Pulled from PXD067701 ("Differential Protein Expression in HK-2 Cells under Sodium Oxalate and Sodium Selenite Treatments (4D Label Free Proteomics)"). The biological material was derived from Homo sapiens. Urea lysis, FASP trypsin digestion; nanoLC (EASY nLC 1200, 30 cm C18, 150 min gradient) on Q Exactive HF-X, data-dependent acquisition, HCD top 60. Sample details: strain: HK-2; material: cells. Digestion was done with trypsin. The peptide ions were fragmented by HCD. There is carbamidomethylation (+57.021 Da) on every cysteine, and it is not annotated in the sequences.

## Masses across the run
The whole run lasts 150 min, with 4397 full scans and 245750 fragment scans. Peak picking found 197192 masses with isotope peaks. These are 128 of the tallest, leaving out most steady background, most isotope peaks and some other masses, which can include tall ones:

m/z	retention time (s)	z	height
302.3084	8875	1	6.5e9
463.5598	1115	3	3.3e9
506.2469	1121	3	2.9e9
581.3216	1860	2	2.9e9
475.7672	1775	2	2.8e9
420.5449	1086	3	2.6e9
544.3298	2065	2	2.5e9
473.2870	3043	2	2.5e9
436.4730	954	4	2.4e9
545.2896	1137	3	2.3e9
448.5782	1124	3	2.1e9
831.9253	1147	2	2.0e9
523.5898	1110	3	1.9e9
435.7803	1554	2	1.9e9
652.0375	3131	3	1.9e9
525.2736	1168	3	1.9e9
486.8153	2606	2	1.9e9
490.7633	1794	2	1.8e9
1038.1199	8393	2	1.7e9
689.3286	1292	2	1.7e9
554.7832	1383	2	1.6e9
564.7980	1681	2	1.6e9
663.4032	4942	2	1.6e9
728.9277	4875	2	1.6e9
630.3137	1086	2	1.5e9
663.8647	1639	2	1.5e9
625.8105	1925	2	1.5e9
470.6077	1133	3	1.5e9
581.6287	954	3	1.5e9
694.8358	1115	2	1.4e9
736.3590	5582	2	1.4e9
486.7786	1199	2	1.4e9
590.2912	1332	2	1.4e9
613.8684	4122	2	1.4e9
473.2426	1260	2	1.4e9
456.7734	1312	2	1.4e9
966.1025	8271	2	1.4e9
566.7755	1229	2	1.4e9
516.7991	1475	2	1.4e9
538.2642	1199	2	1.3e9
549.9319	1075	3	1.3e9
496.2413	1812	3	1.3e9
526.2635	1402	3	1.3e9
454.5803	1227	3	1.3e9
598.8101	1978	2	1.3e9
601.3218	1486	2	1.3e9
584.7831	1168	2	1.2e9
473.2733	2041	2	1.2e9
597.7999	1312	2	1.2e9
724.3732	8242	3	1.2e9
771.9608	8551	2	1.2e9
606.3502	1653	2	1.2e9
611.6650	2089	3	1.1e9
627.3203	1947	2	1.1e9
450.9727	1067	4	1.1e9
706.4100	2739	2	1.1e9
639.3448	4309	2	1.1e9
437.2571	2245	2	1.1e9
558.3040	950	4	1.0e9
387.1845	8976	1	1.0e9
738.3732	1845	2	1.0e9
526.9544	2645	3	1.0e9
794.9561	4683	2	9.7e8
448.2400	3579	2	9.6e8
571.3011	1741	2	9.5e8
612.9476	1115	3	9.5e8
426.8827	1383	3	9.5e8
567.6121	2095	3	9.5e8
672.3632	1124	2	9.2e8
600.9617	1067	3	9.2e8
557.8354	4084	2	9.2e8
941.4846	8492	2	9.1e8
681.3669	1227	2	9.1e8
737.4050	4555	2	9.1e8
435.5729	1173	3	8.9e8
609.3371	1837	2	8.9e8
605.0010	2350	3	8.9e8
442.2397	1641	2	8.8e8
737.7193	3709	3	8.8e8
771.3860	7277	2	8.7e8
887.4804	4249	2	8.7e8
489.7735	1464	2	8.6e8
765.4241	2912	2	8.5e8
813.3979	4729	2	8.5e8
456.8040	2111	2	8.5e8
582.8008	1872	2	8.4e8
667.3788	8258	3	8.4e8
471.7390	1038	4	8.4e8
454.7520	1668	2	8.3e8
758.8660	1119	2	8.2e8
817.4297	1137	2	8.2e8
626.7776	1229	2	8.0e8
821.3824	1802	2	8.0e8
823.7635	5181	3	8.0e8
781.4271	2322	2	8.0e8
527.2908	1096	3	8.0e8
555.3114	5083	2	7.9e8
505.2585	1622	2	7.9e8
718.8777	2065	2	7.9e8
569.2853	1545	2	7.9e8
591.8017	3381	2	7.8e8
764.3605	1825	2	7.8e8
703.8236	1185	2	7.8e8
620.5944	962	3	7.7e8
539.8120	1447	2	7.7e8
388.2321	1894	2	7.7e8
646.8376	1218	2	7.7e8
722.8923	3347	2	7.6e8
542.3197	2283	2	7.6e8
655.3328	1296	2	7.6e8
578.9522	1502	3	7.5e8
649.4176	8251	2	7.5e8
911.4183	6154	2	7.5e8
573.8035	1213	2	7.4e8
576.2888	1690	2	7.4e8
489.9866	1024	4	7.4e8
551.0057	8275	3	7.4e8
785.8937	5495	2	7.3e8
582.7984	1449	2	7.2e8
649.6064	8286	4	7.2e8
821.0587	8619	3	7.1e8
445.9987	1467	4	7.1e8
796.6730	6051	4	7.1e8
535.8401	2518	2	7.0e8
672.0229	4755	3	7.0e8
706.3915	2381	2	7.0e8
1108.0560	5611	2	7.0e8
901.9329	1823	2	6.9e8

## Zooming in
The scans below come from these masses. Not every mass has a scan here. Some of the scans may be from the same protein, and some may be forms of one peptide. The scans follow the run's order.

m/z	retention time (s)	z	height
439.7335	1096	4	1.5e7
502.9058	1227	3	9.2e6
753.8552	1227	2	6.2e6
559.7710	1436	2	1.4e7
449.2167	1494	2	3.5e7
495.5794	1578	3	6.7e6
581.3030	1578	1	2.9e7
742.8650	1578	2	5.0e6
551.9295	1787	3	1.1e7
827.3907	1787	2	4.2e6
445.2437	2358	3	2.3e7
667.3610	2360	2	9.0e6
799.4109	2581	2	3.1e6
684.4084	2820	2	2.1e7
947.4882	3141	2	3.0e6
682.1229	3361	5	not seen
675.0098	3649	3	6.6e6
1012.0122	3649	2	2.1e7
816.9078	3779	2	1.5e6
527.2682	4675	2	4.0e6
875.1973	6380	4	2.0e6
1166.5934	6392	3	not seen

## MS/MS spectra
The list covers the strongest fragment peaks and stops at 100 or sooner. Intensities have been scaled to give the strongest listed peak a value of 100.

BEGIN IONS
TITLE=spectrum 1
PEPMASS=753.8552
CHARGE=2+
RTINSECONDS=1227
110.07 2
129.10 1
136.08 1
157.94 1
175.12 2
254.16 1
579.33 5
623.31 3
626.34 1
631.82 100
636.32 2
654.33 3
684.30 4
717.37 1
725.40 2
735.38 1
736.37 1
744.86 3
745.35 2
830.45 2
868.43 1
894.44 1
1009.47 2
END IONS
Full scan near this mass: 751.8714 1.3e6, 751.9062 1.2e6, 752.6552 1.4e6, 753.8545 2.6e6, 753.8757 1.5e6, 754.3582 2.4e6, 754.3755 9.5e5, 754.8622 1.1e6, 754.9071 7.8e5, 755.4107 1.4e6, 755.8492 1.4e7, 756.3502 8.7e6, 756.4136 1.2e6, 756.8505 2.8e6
Ions assigned: 175.12 -> y1 +R | 579.33 -> y5 | 894.44 -> y8 +AED | 1009.47 -> y9 +D | 631.82 -> y11++ +PR | 684.30 -> b6 | 623.31 -> y11-NH3++ | 254.16 -> int. PR | 136.08 -> immonium Y
Peptide call: EDPRDAEDAIYGR
Confidence: 99%
Protein: Serine/arginine-rich splicing factor 9 (SRSF9, Q13242)

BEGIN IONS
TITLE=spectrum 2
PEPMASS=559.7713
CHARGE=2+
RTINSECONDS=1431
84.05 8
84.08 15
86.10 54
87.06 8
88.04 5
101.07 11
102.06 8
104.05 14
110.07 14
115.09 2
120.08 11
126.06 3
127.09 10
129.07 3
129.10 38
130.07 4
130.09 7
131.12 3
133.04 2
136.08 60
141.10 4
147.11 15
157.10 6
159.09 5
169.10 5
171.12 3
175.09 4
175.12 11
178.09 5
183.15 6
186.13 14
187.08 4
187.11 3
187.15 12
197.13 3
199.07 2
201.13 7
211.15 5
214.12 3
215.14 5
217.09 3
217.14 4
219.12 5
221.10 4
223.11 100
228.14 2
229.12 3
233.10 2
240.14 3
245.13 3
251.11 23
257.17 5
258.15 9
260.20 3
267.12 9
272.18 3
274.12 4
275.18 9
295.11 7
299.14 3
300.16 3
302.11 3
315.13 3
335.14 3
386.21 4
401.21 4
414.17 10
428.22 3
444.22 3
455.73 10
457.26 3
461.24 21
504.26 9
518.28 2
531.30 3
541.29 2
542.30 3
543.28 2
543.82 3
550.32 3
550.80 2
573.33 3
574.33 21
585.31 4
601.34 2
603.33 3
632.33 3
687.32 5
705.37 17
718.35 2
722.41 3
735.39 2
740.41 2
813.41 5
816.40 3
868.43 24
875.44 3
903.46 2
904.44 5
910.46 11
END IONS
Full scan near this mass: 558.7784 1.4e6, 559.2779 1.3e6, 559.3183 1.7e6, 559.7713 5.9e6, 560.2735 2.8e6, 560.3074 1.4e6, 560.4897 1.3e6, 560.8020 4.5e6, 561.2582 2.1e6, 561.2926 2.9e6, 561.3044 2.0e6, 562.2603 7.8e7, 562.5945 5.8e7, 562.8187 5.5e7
Ions assigned: 147.11 -> y1 +K | 275.18 -> y2 +Q | 461.24 -> y4 +GE | 574.33 -> y5 +I | 705.37 -> y6 +M | 868.43 -> y7 +Y | 251.11 -> b2 +SY | 414.17 -> b3 +Y | 129.10 -> y1-H2O | 130.09 -> y1-NH3 | 257.17 -> y2-H2O | 258.15 -> y2-NH3 | 386.21 -> y3-H2O | 233.10 -> b2-H2O | 223.11 -> a2 | 171.12 -> int. IG | 187.08 -> int. GE | 217.14 -> int. MI-CO | 245.13 -> int. MI | 267.12 -> int. YM-CO | 295.11 -> int. YM | 300.16 -> int. IGE | 428.22 -> int. IGEQ | 84.05 -> immonium E-H2O | 84.08 -> immonium K-NH3 | 86.10 -> immonium L/I | 101.07 -> immonium Q | 102.06 -> immonium E | 104.05 -> immonium M | 136.08 -> immonium Y
Peptide call: SYYMIGEQK
Confidence: 99%
Protein: Nicotinamide N-methyltransferase (NNMT, P40261)

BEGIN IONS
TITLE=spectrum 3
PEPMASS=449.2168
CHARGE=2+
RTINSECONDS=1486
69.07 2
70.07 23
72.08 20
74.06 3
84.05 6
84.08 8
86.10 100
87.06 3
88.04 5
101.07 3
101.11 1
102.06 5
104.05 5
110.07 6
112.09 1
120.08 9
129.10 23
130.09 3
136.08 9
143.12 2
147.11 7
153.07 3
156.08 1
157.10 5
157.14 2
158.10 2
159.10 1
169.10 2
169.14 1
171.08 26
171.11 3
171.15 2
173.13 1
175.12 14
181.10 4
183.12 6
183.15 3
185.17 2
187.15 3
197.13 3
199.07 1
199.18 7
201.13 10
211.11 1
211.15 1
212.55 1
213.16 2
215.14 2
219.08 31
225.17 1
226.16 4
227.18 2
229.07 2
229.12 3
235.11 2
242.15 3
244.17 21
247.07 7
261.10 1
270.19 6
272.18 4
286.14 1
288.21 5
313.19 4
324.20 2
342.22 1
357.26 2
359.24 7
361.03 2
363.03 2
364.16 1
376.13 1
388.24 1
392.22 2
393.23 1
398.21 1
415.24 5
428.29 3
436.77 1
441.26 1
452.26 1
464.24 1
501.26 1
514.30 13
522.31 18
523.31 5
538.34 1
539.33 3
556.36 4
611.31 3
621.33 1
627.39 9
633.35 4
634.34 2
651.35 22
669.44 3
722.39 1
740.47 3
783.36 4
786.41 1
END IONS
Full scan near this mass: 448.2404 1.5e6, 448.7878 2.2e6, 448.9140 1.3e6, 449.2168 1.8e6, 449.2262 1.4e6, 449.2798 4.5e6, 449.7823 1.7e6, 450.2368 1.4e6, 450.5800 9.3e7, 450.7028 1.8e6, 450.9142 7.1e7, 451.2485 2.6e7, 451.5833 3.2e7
Ions assigned: 175.12 -> y1 +R | 288.21 -> y2 +L | 359.24 -> y3 +A | 522.31 -> y4 +Y | 651.35 -> y5 +E | 158.10 -> y1-NH3 | 342.22 -> y3-NH3 | 633.35 -> y5-H2O | 229.07 -> b2-H2O | 88.04 -> a1 | 219.08 -> a2 | 84.05 -> immonium E-H2O | 86.10 -> immonium L/I | 102.06 -> immonium E | 104.05 -> immonium M | 112.09 -> immonium R-NH3 | 136.08 -> immonium Y
Peptide call: DMEYALR
Confidence: 90%
Protein: Serine/arginine-rich splicing factor 9 (SRSF9, Q13242)

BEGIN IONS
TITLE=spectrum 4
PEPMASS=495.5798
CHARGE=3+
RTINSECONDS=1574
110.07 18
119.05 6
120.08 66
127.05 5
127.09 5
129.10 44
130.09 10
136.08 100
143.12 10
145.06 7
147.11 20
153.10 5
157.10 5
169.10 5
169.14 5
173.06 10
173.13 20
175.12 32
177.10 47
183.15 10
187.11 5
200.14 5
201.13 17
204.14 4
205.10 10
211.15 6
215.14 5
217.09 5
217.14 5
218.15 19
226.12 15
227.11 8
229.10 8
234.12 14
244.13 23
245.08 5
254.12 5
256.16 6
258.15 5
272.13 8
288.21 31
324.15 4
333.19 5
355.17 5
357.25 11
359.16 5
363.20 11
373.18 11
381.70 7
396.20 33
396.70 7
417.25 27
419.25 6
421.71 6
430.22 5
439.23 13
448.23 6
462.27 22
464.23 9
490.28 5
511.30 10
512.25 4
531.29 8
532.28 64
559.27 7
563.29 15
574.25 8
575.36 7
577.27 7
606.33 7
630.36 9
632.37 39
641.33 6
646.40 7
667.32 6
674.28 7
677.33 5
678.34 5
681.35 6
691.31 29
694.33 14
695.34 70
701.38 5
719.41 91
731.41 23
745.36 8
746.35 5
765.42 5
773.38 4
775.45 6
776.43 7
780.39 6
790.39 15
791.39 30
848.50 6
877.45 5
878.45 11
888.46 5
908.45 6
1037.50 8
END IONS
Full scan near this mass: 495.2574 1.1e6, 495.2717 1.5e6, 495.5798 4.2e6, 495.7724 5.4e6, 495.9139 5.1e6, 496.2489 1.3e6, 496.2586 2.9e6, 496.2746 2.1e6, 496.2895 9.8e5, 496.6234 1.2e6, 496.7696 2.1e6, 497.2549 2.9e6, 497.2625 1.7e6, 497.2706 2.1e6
Ions assigned: 175.12 -> y1 +R | 288.21 -> y2 +L | 417.25 -> y3 +E | 532.28 -> y4 +D | 695.34 -> y5 +Y | 908.45 -> y7 +NV | 1037.50 -> y8 +E | 205.10 -> b2 +GF | 577.27 -> b5 +DKE | 691.31 -> b6 +N | 790.39 -> b7 +V | 677.33 -> y5-H2O | 674.28 -> b6-NH3 | 177.10 -> a2 | 120.08 -> immonium F | 136.08 -> immonium Y
Peptide call: GFDKENVYDELR
Confidence: 99%
Protein: SWI/SNF-related matrix-associated actin-dependent regulator of chromatin subfamily A member 5 (SMARCA5, O60264)

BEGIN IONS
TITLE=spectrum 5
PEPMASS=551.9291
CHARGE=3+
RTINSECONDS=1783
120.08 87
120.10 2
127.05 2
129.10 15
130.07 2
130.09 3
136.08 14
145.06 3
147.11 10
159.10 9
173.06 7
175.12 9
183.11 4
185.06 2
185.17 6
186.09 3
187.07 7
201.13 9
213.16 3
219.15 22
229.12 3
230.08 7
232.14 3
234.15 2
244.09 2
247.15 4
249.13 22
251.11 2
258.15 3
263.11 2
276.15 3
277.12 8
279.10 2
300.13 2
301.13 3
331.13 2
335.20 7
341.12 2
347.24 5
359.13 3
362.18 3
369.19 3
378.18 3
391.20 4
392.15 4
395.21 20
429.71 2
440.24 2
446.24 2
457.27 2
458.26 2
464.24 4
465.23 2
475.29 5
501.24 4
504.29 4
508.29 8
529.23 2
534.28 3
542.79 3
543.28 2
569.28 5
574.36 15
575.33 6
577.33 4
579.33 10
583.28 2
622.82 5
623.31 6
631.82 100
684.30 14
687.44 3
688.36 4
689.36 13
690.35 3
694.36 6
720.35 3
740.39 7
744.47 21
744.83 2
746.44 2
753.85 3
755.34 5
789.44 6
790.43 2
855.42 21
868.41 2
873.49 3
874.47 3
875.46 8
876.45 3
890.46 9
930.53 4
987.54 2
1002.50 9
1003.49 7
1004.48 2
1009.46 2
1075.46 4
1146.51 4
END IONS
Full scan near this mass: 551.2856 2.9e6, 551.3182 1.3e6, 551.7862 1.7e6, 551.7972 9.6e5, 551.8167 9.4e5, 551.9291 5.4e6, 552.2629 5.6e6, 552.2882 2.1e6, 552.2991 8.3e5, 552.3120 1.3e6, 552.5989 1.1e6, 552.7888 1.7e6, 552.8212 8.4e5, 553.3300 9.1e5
Against scan 1, the neutral mass is about 147.07 Da heavier. The peaks in common include that scan's y1, y5, y9 and y11++.
Ions assigned: 175.12 -> y1 +R | 232.14 -> y2 +G | 395.21 -> y3 +Y | 508.29 -> y4 +I | 579.33 -> y5 +A | 694.36 -> y6 +D | 1009.46 -> y9 +DAE | 631.82 -> y11++ +PR | 753.85 -> y13++ +ED | 277.12 -> b2 +FE | 392.15 -> b3 +D | 1075.46 -> b9 | 378.18 -> y3-NH3 | 622.82 -> y11-H2O++ | 623.31 -> y11-NH3++ | 249.13 -> a2 | 187.07 -> int. DA | 369.19 -> int. DPR | 684.30 -> int. PRDAED | 120.08 -> immonium F | 136.08 -> immonium Y
Peptide call: FEDPRDAEDAIYGR
Confidence: 99%
Protein: Serine/arginine-rich splicing factor 9 (SRSF9, Q13242)

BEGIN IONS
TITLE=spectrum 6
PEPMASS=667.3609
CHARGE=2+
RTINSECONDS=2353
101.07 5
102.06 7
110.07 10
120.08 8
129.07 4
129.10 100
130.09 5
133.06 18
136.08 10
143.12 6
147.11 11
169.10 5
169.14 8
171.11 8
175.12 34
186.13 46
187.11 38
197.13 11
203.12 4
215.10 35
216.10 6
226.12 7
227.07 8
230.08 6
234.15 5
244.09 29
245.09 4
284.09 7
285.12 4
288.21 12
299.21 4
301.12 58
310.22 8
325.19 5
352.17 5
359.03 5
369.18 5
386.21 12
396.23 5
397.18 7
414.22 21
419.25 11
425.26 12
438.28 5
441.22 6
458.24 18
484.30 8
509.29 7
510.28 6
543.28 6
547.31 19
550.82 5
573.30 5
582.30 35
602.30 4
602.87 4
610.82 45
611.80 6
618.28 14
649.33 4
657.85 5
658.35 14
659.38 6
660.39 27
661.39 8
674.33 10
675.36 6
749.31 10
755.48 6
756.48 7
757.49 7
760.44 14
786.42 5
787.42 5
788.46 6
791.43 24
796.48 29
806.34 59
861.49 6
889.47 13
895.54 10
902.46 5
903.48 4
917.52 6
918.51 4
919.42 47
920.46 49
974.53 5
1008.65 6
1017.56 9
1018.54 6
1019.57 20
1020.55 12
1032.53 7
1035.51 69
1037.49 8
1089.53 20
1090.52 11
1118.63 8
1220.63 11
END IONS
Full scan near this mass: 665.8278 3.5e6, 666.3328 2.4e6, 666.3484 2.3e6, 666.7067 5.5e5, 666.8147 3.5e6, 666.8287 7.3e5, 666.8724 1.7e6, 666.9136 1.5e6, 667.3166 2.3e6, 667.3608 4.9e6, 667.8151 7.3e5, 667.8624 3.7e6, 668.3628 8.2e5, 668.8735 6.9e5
Ions assigned: 175.12 -> y1 +R | 288.21 -> y2 +I | 419.25 -> y3 +M | 547.31 -> y4 +Q | 660.39 -> y5 +L | 791.43 -> y6 +M | 1035.51 -> y8 +DE | 582.30 -> y9++ +K | 1220.63 -> y10 +G | 610.82 -> y10++ | 171.11 -> b2 +IG | 299.21 -> b3 +K | 543.28 -> b5 +DE | 674.33 -> b6 +M | 787.42 -> b7 +L | 458.24 -> b8++ +Q | 902.46 -> y7-H2O | 573.30 -> y9-H2O++ | 602.30 -> y10-NH3++ | 396.23 -> b4-H2O | 143.12 -> a2 | 658.35 -> precursor-H2O++ | 101.07 -> immonium Q | 102.06 -> immonium E
Peptide call: IGKDEMLQMIR
Confidence: 99%
Protein: SWI/SNF-related matrix-associated actin-dependent regulator of chromatin subfamily A member 5 (SMARCA5, O60264)

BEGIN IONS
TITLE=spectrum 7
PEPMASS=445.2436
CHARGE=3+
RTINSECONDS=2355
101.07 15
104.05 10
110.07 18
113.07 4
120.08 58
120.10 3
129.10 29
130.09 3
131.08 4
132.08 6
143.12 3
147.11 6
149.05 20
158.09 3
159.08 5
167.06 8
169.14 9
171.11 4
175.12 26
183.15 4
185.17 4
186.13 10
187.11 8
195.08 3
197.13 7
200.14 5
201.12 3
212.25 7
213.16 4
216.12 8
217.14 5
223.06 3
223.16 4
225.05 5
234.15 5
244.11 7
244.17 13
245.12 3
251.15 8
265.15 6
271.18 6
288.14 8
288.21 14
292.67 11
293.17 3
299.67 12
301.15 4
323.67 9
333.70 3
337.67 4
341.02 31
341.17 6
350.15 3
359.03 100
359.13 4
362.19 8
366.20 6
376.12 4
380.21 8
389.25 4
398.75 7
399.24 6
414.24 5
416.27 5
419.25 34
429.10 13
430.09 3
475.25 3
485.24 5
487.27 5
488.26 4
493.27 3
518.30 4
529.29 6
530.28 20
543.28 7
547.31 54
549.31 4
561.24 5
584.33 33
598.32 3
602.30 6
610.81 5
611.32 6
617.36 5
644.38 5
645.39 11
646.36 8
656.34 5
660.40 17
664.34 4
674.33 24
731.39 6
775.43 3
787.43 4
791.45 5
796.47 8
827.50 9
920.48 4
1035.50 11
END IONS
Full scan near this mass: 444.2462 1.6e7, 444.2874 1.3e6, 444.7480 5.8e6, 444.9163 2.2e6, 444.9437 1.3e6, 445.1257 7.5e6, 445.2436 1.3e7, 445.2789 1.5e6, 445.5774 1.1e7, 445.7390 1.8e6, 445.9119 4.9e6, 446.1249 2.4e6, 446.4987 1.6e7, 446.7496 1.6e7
The same neutral mass as scan 6, at another charge and at about the same time. Shared peaks include scan 6's b6, y1, y2, y3, y4, y5, y8 and y10++.
Ions assigned: 175.12 -> y1 +R | 288.21 -> y2 +I | 419.25 -> y3 +M | 547.31 -> y4 +Q | 660.40 -> y5 +L | 920.48 -> y7 +EM | 1035.50 -> y8 +D | 610.81 -> y10++ +GK | 171.11 -> b2 +IG | 414.24 -> b4 +KD | 543.28 -> b5 +E | 674.33 -> b6 +M | 337.67 -> b6++ | 158.09 -> y1-NH3 | 271.18 -> y2-NH3 | 529.29 -> y4-H2O | 530.28 -> y4-NH3 | 602.30 -> y10-NH3++ | 143.12 -> a2 | 376.12 -> int. DEM | 101.07 -> immonium Q | 104.05 -> immonium M
Peptide call: IGKDEMLQMIR
Confidence: 99%
Protein: SWI/SNF-related matrix-associated actin-dependent regulator of chromatin subfamily A member 5 (SMARCA5, O60264)

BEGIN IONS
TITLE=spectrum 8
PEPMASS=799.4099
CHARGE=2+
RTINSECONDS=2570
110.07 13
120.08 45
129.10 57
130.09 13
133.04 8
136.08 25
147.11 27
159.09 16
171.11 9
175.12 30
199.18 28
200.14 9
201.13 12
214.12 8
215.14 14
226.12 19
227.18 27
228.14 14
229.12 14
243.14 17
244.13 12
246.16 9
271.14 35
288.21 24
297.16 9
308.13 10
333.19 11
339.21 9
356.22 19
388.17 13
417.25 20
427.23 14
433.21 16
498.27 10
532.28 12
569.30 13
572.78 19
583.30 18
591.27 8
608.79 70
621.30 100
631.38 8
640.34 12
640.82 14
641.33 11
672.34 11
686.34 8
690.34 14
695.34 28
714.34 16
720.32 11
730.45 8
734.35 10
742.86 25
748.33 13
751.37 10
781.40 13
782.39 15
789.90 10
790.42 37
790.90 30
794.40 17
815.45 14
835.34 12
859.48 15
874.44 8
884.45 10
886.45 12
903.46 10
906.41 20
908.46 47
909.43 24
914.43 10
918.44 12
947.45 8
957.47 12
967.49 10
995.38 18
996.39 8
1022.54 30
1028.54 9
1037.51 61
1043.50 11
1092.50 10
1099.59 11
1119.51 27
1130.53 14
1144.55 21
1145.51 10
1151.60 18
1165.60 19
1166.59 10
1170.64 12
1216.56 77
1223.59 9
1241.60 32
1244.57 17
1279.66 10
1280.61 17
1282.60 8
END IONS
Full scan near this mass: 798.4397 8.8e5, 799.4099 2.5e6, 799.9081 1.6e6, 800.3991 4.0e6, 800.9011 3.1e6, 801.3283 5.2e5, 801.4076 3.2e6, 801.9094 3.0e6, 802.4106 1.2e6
Relative to scan 4, this peptide measures about 113.09 Da heavier. Shared peaks include scan 4's y1, y2, y3, y4, y5, y7 and y8. Moved by the same mass: scan 4's b7 to 903.46 (b8 here).
Ions assigned: 175.12 -> y1 +R | 288.21 -> y2 +L | 417.25 -> y3 +E | 532.28 -> y4 +D | 695.34 -> y5 +Y | 794.40 -> y6 +V | 908.46 -> y7 +N | 1037.51 -> y8 +E | 1165.60 -> y9 +K | 583.30 -> y9++ | 1280.61 -> y10 +D | 640.82 -> y10++ | 714.34 -> y11++ +F | 742.86 -> y12++ +G | 171.11 -> b2 +LG | 433.21 -> b4 +FD | 690.34 -> b6 +KE | 903.46 -> b8 +NV | 591.27 -> b10++ +YD | 734.35 -> y12-NH3++ | 672.34 -> b6-H2O | 886.45 -> b8-NH3 | 790.90 -> precursor-NH3++ | 120.08 -> immonium F | 136.08 -> immonium Y
Peptide call: LGFDKENVYDELR
Confidence: 99%
Protein: SWI/SNF-related matrix-associated actin-dependent regulator of chromatin subfamily A member 5 (SMARCA5, O60264)

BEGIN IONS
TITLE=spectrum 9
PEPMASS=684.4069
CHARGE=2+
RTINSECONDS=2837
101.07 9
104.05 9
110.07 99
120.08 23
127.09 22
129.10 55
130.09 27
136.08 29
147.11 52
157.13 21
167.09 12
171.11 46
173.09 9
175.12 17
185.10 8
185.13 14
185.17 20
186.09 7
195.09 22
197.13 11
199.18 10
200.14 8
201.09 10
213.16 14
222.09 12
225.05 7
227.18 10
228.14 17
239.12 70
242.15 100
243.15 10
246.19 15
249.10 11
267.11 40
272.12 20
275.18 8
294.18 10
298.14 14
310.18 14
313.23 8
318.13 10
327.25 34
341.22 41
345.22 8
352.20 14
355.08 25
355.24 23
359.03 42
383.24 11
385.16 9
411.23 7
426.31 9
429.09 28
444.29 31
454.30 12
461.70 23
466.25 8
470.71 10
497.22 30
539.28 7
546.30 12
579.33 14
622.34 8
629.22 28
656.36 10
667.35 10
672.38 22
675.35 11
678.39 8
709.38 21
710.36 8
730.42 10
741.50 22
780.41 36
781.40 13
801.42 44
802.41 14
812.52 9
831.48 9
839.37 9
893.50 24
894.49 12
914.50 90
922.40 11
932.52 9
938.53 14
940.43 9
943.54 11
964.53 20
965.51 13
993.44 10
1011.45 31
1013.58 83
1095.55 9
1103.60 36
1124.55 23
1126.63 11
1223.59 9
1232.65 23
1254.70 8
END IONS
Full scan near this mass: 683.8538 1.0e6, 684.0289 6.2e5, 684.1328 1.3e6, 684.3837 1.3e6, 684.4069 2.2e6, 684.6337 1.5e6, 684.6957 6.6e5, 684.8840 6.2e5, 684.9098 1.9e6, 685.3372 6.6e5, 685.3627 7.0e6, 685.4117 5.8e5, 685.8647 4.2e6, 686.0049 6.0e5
Ions assigned: 147.11 -> y1 +K | 341.22 -> y3 +PP | 454.30 -> y4 +L | 1126.63 -> y10 | 1254.70 -> y11 +K | 313.23 -> b3 +IKA | 656.36 -> b6 +DVE | 914.50 -> b8 +K[Carbamyl]S | 129.10 -> y1-H2O | 130.09 -> y1-NH3 | 411.23 -> b4-NH3
Peptide call: IKADVEK[Carbamyl]SLPPK
Confidence: 40%
Protein: SWI/SNF-related matrix-associated actin-dependent regulator of chromatin subfamily A member 5 (SMARCA5, O60264), if the peptide is right

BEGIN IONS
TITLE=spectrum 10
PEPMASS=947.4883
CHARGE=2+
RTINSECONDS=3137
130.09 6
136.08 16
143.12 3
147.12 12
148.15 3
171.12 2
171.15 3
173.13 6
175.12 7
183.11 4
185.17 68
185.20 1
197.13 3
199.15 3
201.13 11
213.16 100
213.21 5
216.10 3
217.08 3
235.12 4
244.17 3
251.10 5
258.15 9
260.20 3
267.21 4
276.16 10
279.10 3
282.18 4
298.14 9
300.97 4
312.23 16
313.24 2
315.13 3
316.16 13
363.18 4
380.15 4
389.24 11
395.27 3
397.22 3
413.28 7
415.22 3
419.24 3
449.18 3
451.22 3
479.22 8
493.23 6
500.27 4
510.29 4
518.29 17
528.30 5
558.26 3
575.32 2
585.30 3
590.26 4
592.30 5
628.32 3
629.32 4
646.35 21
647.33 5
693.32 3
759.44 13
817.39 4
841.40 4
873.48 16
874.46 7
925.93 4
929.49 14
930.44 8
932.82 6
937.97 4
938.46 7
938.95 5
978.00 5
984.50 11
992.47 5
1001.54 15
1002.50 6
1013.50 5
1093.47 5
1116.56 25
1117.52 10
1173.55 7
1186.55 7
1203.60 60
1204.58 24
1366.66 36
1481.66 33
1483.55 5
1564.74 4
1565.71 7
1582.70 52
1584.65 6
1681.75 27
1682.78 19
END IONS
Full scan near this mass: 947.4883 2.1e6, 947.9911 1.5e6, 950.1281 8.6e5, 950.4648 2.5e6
Ions assigned: 147.12 -> y1 +K | 276.16 -> y2 +E | 389.24 -> y3 +L | 518.29 -> y4 +E | 646.35 -> y5 +Q | 759.44 -> y6 +L | 873.48 -> y7 +N | 1001.54 -> y8 +Q | 1116.56 -> y9 +D | 1203.60 -> y10 +S | 1366.66 -> y11 +Y | 1481.66 -> y12 +D | 841.40 -> y14++ +VT | 213.16 -> b2 +IV | 312.23 -> b3 +V | 413.28 -> b4 +T | 528.30 -> b5 +D | 130.09 -> y1-NH3 | 258.15 -> y2-H2O | 500.27 -> y4-H2O | 628.32 -> y5-H2O | 629.32 -> y5-NH3 | 984.50 -> y8-NH3 | 1186.55 -> y10-NH3 | 1564.74 -> y13-H2O | 1565.71 -> y13-NH3 | 395.27 -> b4-H2O | 510.29 -> b5-H2O | 1117.52 -> b10-H2O | 185.17 -> a2 | 938.46 -> precursor-H2O++ | 171.15 -> int. VV-CO | 173.13 -> int. VT-CO | 183.11 -> int. VT-H2O | 199.15 -> int. VV | 201.13 -> int. VT | 380.15 -> int. TDY | 479.22 -> int. VTDY | 136.08 -> immonium Y
Peptide call: IVVTDYSDQNLQELEK
Confidence: 99%
Protein: Nicotinamide N-methyltransferase (NNMT, P40261)

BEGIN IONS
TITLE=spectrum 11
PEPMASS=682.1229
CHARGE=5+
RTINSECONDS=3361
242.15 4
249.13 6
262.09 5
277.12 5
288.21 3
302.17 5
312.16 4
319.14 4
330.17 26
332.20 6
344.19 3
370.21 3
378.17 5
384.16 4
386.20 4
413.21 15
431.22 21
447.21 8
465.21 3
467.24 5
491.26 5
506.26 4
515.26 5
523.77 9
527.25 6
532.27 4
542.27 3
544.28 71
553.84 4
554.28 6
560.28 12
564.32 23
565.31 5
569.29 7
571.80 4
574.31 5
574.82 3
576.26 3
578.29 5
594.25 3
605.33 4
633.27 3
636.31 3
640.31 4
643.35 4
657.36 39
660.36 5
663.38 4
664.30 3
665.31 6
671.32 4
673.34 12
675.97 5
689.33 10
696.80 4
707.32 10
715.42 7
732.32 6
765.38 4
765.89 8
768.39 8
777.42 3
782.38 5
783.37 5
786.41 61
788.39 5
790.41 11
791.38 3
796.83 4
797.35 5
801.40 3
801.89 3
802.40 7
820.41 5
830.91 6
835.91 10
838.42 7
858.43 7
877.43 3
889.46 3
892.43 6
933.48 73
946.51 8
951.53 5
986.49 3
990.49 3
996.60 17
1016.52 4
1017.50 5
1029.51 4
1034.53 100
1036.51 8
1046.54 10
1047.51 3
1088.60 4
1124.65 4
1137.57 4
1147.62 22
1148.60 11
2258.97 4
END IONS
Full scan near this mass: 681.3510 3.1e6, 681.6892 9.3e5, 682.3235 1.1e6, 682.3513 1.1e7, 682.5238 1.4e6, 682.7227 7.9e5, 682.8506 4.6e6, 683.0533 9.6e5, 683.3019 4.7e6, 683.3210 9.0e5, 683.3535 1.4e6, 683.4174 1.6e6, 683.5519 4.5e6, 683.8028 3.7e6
Ions assigned: 506.26 -> y5 | 605.33 -> y6 +V | 986.49 -> y9 +MHL | 782.38 -> y14++ | 830.91 -> y15++ +P | 554.28 -> y15+++ | 1036.51 -> y20++ | 696.80 -> b11++ | 732.32 -> b12++ +A | 796.83 -> b13++ +E | 542.27 -> y10-H2O++
Peptide call: KCCNHPYLFDGAEPGPPYTTDMHLVTNSGK
Confidence: 85%
Protein: SWI/SNF-related matrix-associated actin-dependent regulator of chromatin subfamily A member 5 (SMARCA5, O60264)

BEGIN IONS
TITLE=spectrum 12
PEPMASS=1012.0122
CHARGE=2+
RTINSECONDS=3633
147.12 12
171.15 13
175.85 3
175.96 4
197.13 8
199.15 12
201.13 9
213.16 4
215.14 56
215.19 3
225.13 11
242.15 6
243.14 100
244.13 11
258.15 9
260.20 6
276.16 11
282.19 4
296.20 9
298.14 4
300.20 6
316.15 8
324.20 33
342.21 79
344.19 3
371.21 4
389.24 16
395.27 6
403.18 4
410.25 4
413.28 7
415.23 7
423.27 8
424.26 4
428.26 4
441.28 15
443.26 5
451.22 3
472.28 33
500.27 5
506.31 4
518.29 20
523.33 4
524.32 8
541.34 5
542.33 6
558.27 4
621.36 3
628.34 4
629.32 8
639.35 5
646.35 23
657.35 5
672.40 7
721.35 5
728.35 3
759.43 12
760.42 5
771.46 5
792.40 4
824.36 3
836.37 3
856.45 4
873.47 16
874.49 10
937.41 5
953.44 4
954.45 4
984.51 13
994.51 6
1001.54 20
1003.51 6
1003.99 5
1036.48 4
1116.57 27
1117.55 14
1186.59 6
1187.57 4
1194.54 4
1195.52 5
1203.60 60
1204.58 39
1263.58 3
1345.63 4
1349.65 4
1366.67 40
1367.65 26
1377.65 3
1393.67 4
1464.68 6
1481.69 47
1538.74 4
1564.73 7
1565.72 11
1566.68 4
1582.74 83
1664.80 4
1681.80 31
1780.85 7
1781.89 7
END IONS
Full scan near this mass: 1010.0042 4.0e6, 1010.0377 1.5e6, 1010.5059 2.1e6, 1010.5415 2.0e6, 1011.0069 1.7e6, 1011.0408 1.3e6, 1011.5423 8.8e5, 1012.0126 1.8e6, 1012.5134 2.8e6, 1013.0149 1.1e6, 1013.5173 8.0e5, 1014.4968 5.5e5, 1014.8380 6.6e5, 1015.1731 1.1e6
Relative to scan 10, this peptide measures about 129.05 Da heavier. The peaks in common include scan 10's y5, y6, y7, y8, y9, y10, y11 and y12. Moved by the same mass: scan 10's b2 to 342.21 (b3 here), b3 to 441.28 (b4 here), b4 to 542.33 (b5 here), b5 to 657.35 (b6 here).
Ions assigned: 147.12 -> y1 +K | 276.16 -> y2 +E | 389.24 -> y3 +L | 518.29 -> y4 +E | 646.35 -> y5 +Q | 759.43 -> y6 +L | 873.47 -> y7 +N | 1001.54 -> y8 +Q | 1116.57 -> y9 +D | 1203.60 -> y10 +S | 1366.67 -> y11 +Y | 1481.69 -> y12 +D | 1582.74 -> y13 +T | 1681.80 -> y14 +V | 1780.85 -> y15 +V | 243.14 -> b2 +EI | 342.21 -> b3 +V | 441.28 -> b4 +V | 542.33 -> b5 +T | 657.35 -> b6 +D | 1377.65 -> b12 | 258.15 -> y2-H2O | 500.27 -> y4-H2O | 628.34 -> y5-H2O | 629.32 -> y5-NH3 | 856.45 -> y7-NH3 | 984.51 -> y8-NH3 | 1186.59 -> y10-NH3 | 1349.65 -> y11-NH3 | 1464.68 -> y12-NH3 | 1564.73 -> y13-H2O | 1565.72 -> y13-NH3 | 1664.80 -> y14-NH3 | 225.13 -> b2-H2O | 324.20 -> b3-H2O | 423.27 -> b4-H2O | 524.32 -> b5-H2O | 639.35 -> b6-H2O | 215.14 -> a2 | 1003.51 -> precursor-NH3++ | 171.15 -> int. VV-CO | 199.15 -> int. VV | 201.13 -> int. VT | 213.16 -> int. IV | 242.15 -> int. LQ | 282.19 -> int. VVT-H2O | 298.14 -> int. VTD-H2O | 300.20 -> int. VVT | 316.15 -> int. VTD
Peptide call: EIVVTDYSDQNLQELEK
Confidence: 99%
Protein: Nicotinamide N-methyltransferase (NNMT, P40261)

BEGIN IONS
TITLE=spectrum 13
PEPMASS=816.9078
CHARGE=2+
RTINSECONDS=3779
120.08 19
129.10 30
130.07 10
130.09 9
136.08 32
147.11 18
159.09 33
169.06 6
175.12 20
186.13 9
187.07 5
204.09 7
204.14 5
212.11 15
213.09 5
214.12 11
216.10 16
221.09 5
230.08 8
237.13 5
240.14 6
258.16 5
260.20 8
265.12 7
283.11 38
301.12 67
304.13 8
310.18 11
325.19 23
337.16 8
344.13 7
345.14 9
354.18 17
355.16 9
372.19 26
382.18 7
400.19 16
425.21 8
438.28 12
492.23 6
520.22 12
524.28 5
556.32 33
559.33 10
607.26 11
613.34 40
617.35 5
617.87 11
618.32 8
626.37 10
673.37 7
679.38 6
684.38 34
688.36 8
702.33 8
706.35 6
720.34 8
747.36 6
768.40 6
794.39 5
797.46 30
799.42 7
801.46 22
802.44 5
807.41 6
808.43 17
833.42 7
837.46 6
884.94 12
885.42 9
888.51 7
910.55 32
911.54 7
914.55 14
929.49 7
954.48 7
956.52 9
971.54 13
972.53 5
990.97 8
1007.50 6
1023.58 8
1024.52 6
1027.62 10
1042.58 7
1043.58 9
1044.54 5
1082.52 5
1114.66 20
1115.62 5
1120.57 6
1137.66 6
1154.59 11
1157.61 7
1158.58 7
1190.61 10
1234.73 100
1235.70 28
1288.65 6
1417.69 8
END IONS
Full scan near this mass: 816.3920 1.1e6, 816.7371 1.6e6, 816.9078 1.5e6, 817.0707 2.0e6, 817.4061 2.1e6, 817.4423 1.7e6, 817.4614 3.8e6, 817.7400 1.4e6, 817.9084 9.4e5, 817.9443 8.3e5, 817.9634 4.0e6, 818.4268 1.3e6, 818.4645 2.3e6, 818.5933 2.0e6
Ions assigned: 175.12 -> y1 +R | 673.37 -> y5 | 971.54 -> y8 +GLQ | 1042.58 -> y9 +A | 1157.61 -> y10 +D | 1288.65 -> y11 +M | 1417.69 -> y12 +E | 216.10 -> b2 +SQ | 345.14 -> b3 +E | 159.09 -> immonium W | 1043.58 -> y9 isotope
Peptide call: SQEMDAGLQAWQLR
Confidence: 80%
Protein: Large ribosomal subunit protein mL52 (MRPL52, Q86TS9), if the peptide is right

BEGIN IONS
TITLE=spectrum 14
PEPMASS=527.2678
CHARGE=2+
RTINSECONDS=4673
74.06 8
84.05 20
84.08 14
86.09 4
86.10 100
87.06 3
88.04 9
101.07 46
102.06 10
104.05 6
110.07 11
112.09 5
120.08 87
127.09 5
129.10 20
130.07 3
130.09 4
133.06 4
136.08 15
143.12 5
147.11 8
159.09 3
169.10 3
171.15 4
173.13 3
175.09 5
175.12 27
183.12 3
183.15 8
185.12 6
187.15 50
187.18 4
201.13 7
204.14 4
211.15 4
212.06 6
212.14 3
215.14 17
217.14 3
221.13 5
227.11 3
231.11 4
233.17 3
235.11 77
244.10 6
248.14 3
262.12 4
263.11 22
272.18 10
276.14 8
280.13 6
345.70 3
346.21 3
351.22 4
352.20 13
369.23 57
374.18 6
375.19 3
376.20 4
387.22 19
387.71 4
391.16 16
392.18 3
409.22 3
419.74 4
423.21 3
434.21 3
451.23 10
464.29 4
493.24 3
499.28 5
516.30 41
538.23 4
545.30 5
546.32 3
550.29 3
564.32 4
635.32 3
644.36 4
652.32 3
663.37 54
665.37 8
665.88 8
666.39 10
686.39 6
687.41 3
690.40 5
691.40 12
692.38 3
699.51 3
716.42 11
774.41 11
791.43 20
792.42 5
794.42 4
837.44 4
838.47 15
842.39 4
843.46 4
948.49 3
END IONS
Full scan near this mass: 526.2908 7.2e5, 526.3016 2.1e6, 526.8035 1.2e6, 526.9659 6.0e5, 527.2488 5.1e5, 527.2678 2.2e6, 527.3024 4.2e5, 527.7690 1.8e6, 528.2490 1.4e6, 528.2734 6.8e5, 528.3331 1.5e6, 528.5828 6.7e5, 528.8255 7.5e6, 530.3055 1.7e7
Ions assigned: 175.12 -> y1 +R | 272.18 -> y2 +P | 369.23 -> y3 +P | 516.30 -> y4 +F | 663.37 -> y5 +F | 791.43 -> y6 +Q | 263.11 -> b2 +DF | 391.16 -> b3 +Q | 538.23 -> b4 +F | 352.20 -> y3-NH3 | 499.28 -> y4-NH3 | 774.41 -> y6-NH3 | 387.71 -> y6-NH3++ | 88.04 -> a1 | 235.11 -> a2 | 423.21 -> int. FQF | 84.05 -> immonium Q-NH3 | 101.07 -> immonium Q | 112.09 -> immonium R-NH3 | 120.08 -> immonium F
Peptide call: DFQFFPPR
Confidence: 99%
Protein: SWI/SNF-related matrix-associated actin-dependent regulator of chromatin subfamily A member 5 (SMARCA5, O60264) (or a close relative)

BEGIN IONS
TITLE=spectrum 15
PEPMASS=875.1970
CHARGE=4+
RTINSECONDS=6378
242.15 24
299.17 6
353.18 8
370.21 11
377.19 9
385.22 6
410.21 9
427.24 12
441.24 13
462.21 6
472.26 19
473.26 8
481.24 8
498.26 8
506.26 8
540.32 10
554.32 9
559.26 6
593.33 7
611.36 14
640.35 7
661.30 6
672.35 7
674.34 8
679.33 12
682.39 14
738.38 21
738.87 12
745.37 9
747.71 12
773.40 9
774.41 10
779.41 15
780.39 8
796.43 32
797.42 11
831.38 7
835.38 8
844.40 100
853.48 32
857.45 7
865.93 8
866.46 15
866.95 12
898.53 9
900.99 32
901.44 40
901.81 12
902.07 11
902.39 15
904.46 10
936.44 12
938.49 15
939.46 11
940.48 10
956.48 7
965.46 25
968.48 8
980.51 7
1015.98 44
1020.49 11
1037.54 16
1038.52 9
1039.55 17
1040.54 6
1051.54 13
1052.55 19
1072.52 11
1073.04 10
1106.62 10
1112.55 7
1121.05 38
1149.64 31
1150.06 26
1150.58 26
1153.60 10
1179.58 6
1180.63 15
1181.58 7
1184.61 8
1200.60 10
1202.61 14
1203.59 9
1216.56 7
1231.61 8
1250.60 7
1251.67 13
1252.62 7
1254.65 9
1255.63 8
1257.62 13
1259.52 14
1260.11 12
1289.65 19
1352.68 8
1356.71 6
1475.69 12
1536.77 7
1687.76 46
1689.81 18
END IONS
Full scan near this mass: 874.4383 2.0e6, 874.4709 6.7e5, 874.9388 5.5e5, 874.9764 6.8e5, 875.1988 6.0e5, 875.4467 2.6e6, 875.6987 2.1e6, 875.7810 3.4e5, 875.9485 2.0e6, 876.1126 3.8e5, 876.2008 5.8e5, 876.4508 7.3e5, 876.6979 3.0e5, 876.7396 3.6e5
Ions assigned: 472.26 -> y4 | 640.35 -> y6 +PA | 853.48 -> y8 +GR | 968.48 -> y9 +D | 1039.55 -> y10 +A | 1202.61 -> y11 +Y | 1289.65 -> y12 +S | 1475.69 -> y13 +W | 1687.76 -> y15 +PD | 844.40 -> y15++ | 965.46 -> y17++ +EL | 1015.98 -> y18++ +T | 1072.52 -> y19++ +L | 1121.05 -> y20++ +P | 747.71 -> y20+++ | 901.44 -> y25+++ | 939.46 -> y26+++ +N | 242.15 -> b2 +LQ | 370.21 -> b3 +Q | 427.24 -> b4 +G | 540.32 -> b5 +L | 611.36 -> b6 +A | 682.39 -> b7 +A | 796.43 -> b8 +N | 980.51 -> b10 +PS | 1037.54 -> b11 +G | 1200.60 -> b12 +Y | 1257.62 -> b13 +G | 835.38 -> y15-H2O++ | 1112.55 -> y20-NH3++ | 1250.60 -> y23-H2O++ | 353.18 -> b3-NH3 | 410.21 -> b4-NH3 | 593.33 -> b6-H2O | 779.41 -> b8-NH3 | 1020.49 -> b11-NH3 | 299.17 -> int. QGL | 554.32 -> int. PLTEL | 559.26 -> int. PSGYGP
Peptide call: LQQGLAANPSGYGPLTELPDWSYADGRPAPPMK
Confidence: 99%
Protein: Large ribosomal subunit protein mL52 (MRPL52, Q86TS9)

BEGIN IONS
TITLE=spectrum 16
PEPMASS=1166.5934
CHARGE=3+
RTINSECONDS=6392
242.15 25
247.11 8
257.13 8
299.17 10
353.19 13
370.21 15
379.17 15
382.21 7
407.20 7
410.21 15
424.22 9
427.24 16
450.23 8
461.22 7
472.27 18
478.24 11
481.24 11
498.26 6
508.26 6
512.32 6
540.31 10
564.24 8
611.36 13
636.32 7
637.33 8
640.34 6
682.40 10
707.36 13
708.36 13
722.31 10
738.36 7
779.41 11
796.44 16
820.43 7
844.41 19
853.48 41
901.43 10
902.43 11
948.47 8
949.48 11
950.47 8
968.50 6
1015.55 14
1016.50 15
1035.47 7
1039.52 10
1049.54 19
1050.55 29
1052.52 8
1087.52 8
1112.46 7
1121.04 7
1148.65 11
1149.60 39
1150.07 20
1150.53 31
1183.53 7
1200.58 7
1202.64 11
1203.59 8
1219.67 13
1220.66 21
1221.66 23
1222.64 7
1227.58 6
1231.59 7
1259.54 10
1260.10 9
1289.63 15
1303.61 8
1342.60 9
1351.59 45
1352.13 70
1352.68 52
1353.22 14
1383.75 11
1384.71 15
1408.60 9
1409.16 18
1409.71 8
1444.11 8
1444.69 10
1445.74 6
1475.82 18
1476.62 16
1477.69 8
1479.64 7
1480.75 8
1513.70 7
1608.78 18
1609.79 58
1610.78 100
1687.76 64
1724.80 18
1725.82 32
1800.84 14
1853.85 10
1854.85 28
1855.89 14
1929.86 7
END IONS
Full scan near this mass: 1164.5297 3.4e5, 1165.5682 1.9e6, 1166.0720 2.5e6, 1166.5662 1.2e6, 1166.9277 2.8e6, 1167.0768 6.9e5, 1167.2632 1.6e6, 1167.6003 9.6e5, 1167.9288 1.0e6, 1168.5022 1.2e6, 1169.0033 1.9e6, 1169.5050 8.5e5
Same neutral mass as scan 15, in a different charge state and at about the same time. Recurring here: that scan's y4, y6, y8, y9, y12, y15, y15++ and y20++.
Ions assigned: 472.27 -> y4 | 640.34 -> y6 +PA | 853.48 -> y8 +GR | 968.50 -> y9 +D | 1039.52 -> y10 +A | 1289.63 -> y12 +SY | 738.36 -> y13++ +W | 1687.76 -> y15 +PD | 844.41 -> y15++ | 1121.04 -> y20++ | 242.15 -> b2 +LQ | 370.21 -> b3 +Q | 427.24 -> b4 +G | 540.31 -> b5 +L | 611.36 -> b6 +A | 682.40 -> b7 +A | 796.44 -> b8 +N | 1200.58 -> b12 | 1610.78 -> b31++ | 950.47 -> y9-H2O | 636.32 -> y12-H2O++ | 353.19 -> b3-NH3 | 410.21 -> b4-NH3 | 779.41 -> b8-NH3 | 512.32 -> a5 | 257.13 -> int. AAN | 299.17 -> int. QGL
Peptide call: LQQGLAANPSGYGPLTELPDWSYADGRPAPPMK
Confidence: 99%
Protein: Large ribosomal subunit protein mL52 (MRPL52, Q86TS9)
Further peaks fit a co-eluting peptide: ASYGVEDPEYAVTQLAQTTMR/2 at m/z 1165.57, with 379.17 -> b4 | 478.24 -> b5 | 508.26 -> y4 | 1049.54 -> y9

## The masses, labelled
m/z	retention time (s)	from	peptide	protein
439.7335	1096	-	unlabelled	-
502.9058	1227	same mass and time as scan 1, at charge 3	EDPRDAEDAIYGR	SRSF9
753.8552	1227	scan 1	EDPRDAEDAIYGR	SRSF9
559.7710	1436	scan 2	SYYMIGEQK	NNMT
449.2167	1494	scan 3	DMEYALR	SRSF9
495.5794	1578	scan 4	GFDKENVYDELR	SMARCA5
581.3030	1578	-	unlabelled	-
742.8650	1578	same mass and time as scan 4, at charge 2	GFDKENVYDELR	SMARCA5
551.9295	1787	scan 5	FEDPRDAEDAIYGR	SRSF9
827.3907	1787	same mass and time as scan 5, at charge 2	FEDPRDAEDAIYGR	SRSF9
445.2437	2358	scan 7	IGKDEMLQMIR	SMARCA5
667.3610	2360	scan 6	IGKDEMLQMIR	SMARCA5
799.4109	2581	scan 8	LGFDKENVYDELR	SMARCA5
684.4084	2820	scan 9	IKADVEK[Carbamyl]SLPPK (only a guess)	SMARCA5, if the peptide is right
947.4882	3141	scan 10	IVVTDYSDQNLQELEK	NNMT
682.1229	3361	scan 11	KCCNHPYLFDGAEPGPPYTTDMHLVTNSGK	SMARCA5
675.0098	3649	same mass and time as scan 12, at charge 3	EIVVTDYSDQNLQELEK	NNMT
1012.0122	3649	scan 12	EIVVTDYSDQNLQELEK	NNMT
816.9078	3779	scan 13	SQEMDAGLQAWQLR (uncertain)	MRPL52, if the peptide is right
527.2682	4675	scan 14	DFQFFPPR	SMARCA5 (or a close relative)
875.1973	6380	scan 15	LQQGLAANPSGYGPLTELPDWSYADGRPAPPMK	MRPL52
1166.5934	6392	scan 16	LQQGLAANPSGYGPLTELPDWSYADGRPAPPMK	MRPL52

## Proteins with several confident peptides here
- Scans 1, 3 and 5: 3 peptides of Serine/arginine-rich splicing factor 9 (SRSF9, Q13242). These scans cover residues 59-72 and 157-163 of its 221 residues.
- Scans 2, 10 and 12: 3 peptides of Nicotinamide N-methyltransferase (NNMT, P40261). These scans cover residues 80-96 and 202-210 of its 264 residues.
- Scans 4, 6, 7, 8, 11 and 14: 5 peptides of SWI/SNF-related matrix-associated actin-dependent regulator of chromatin subfamily A member 5 (SMARCA5, O60264). These scans cover residues 455-484, 645-655, 773-780 and 962-974 of its 1052 residues. 1 of the peptides could also come from a close relative. Scan 9 may belong here too.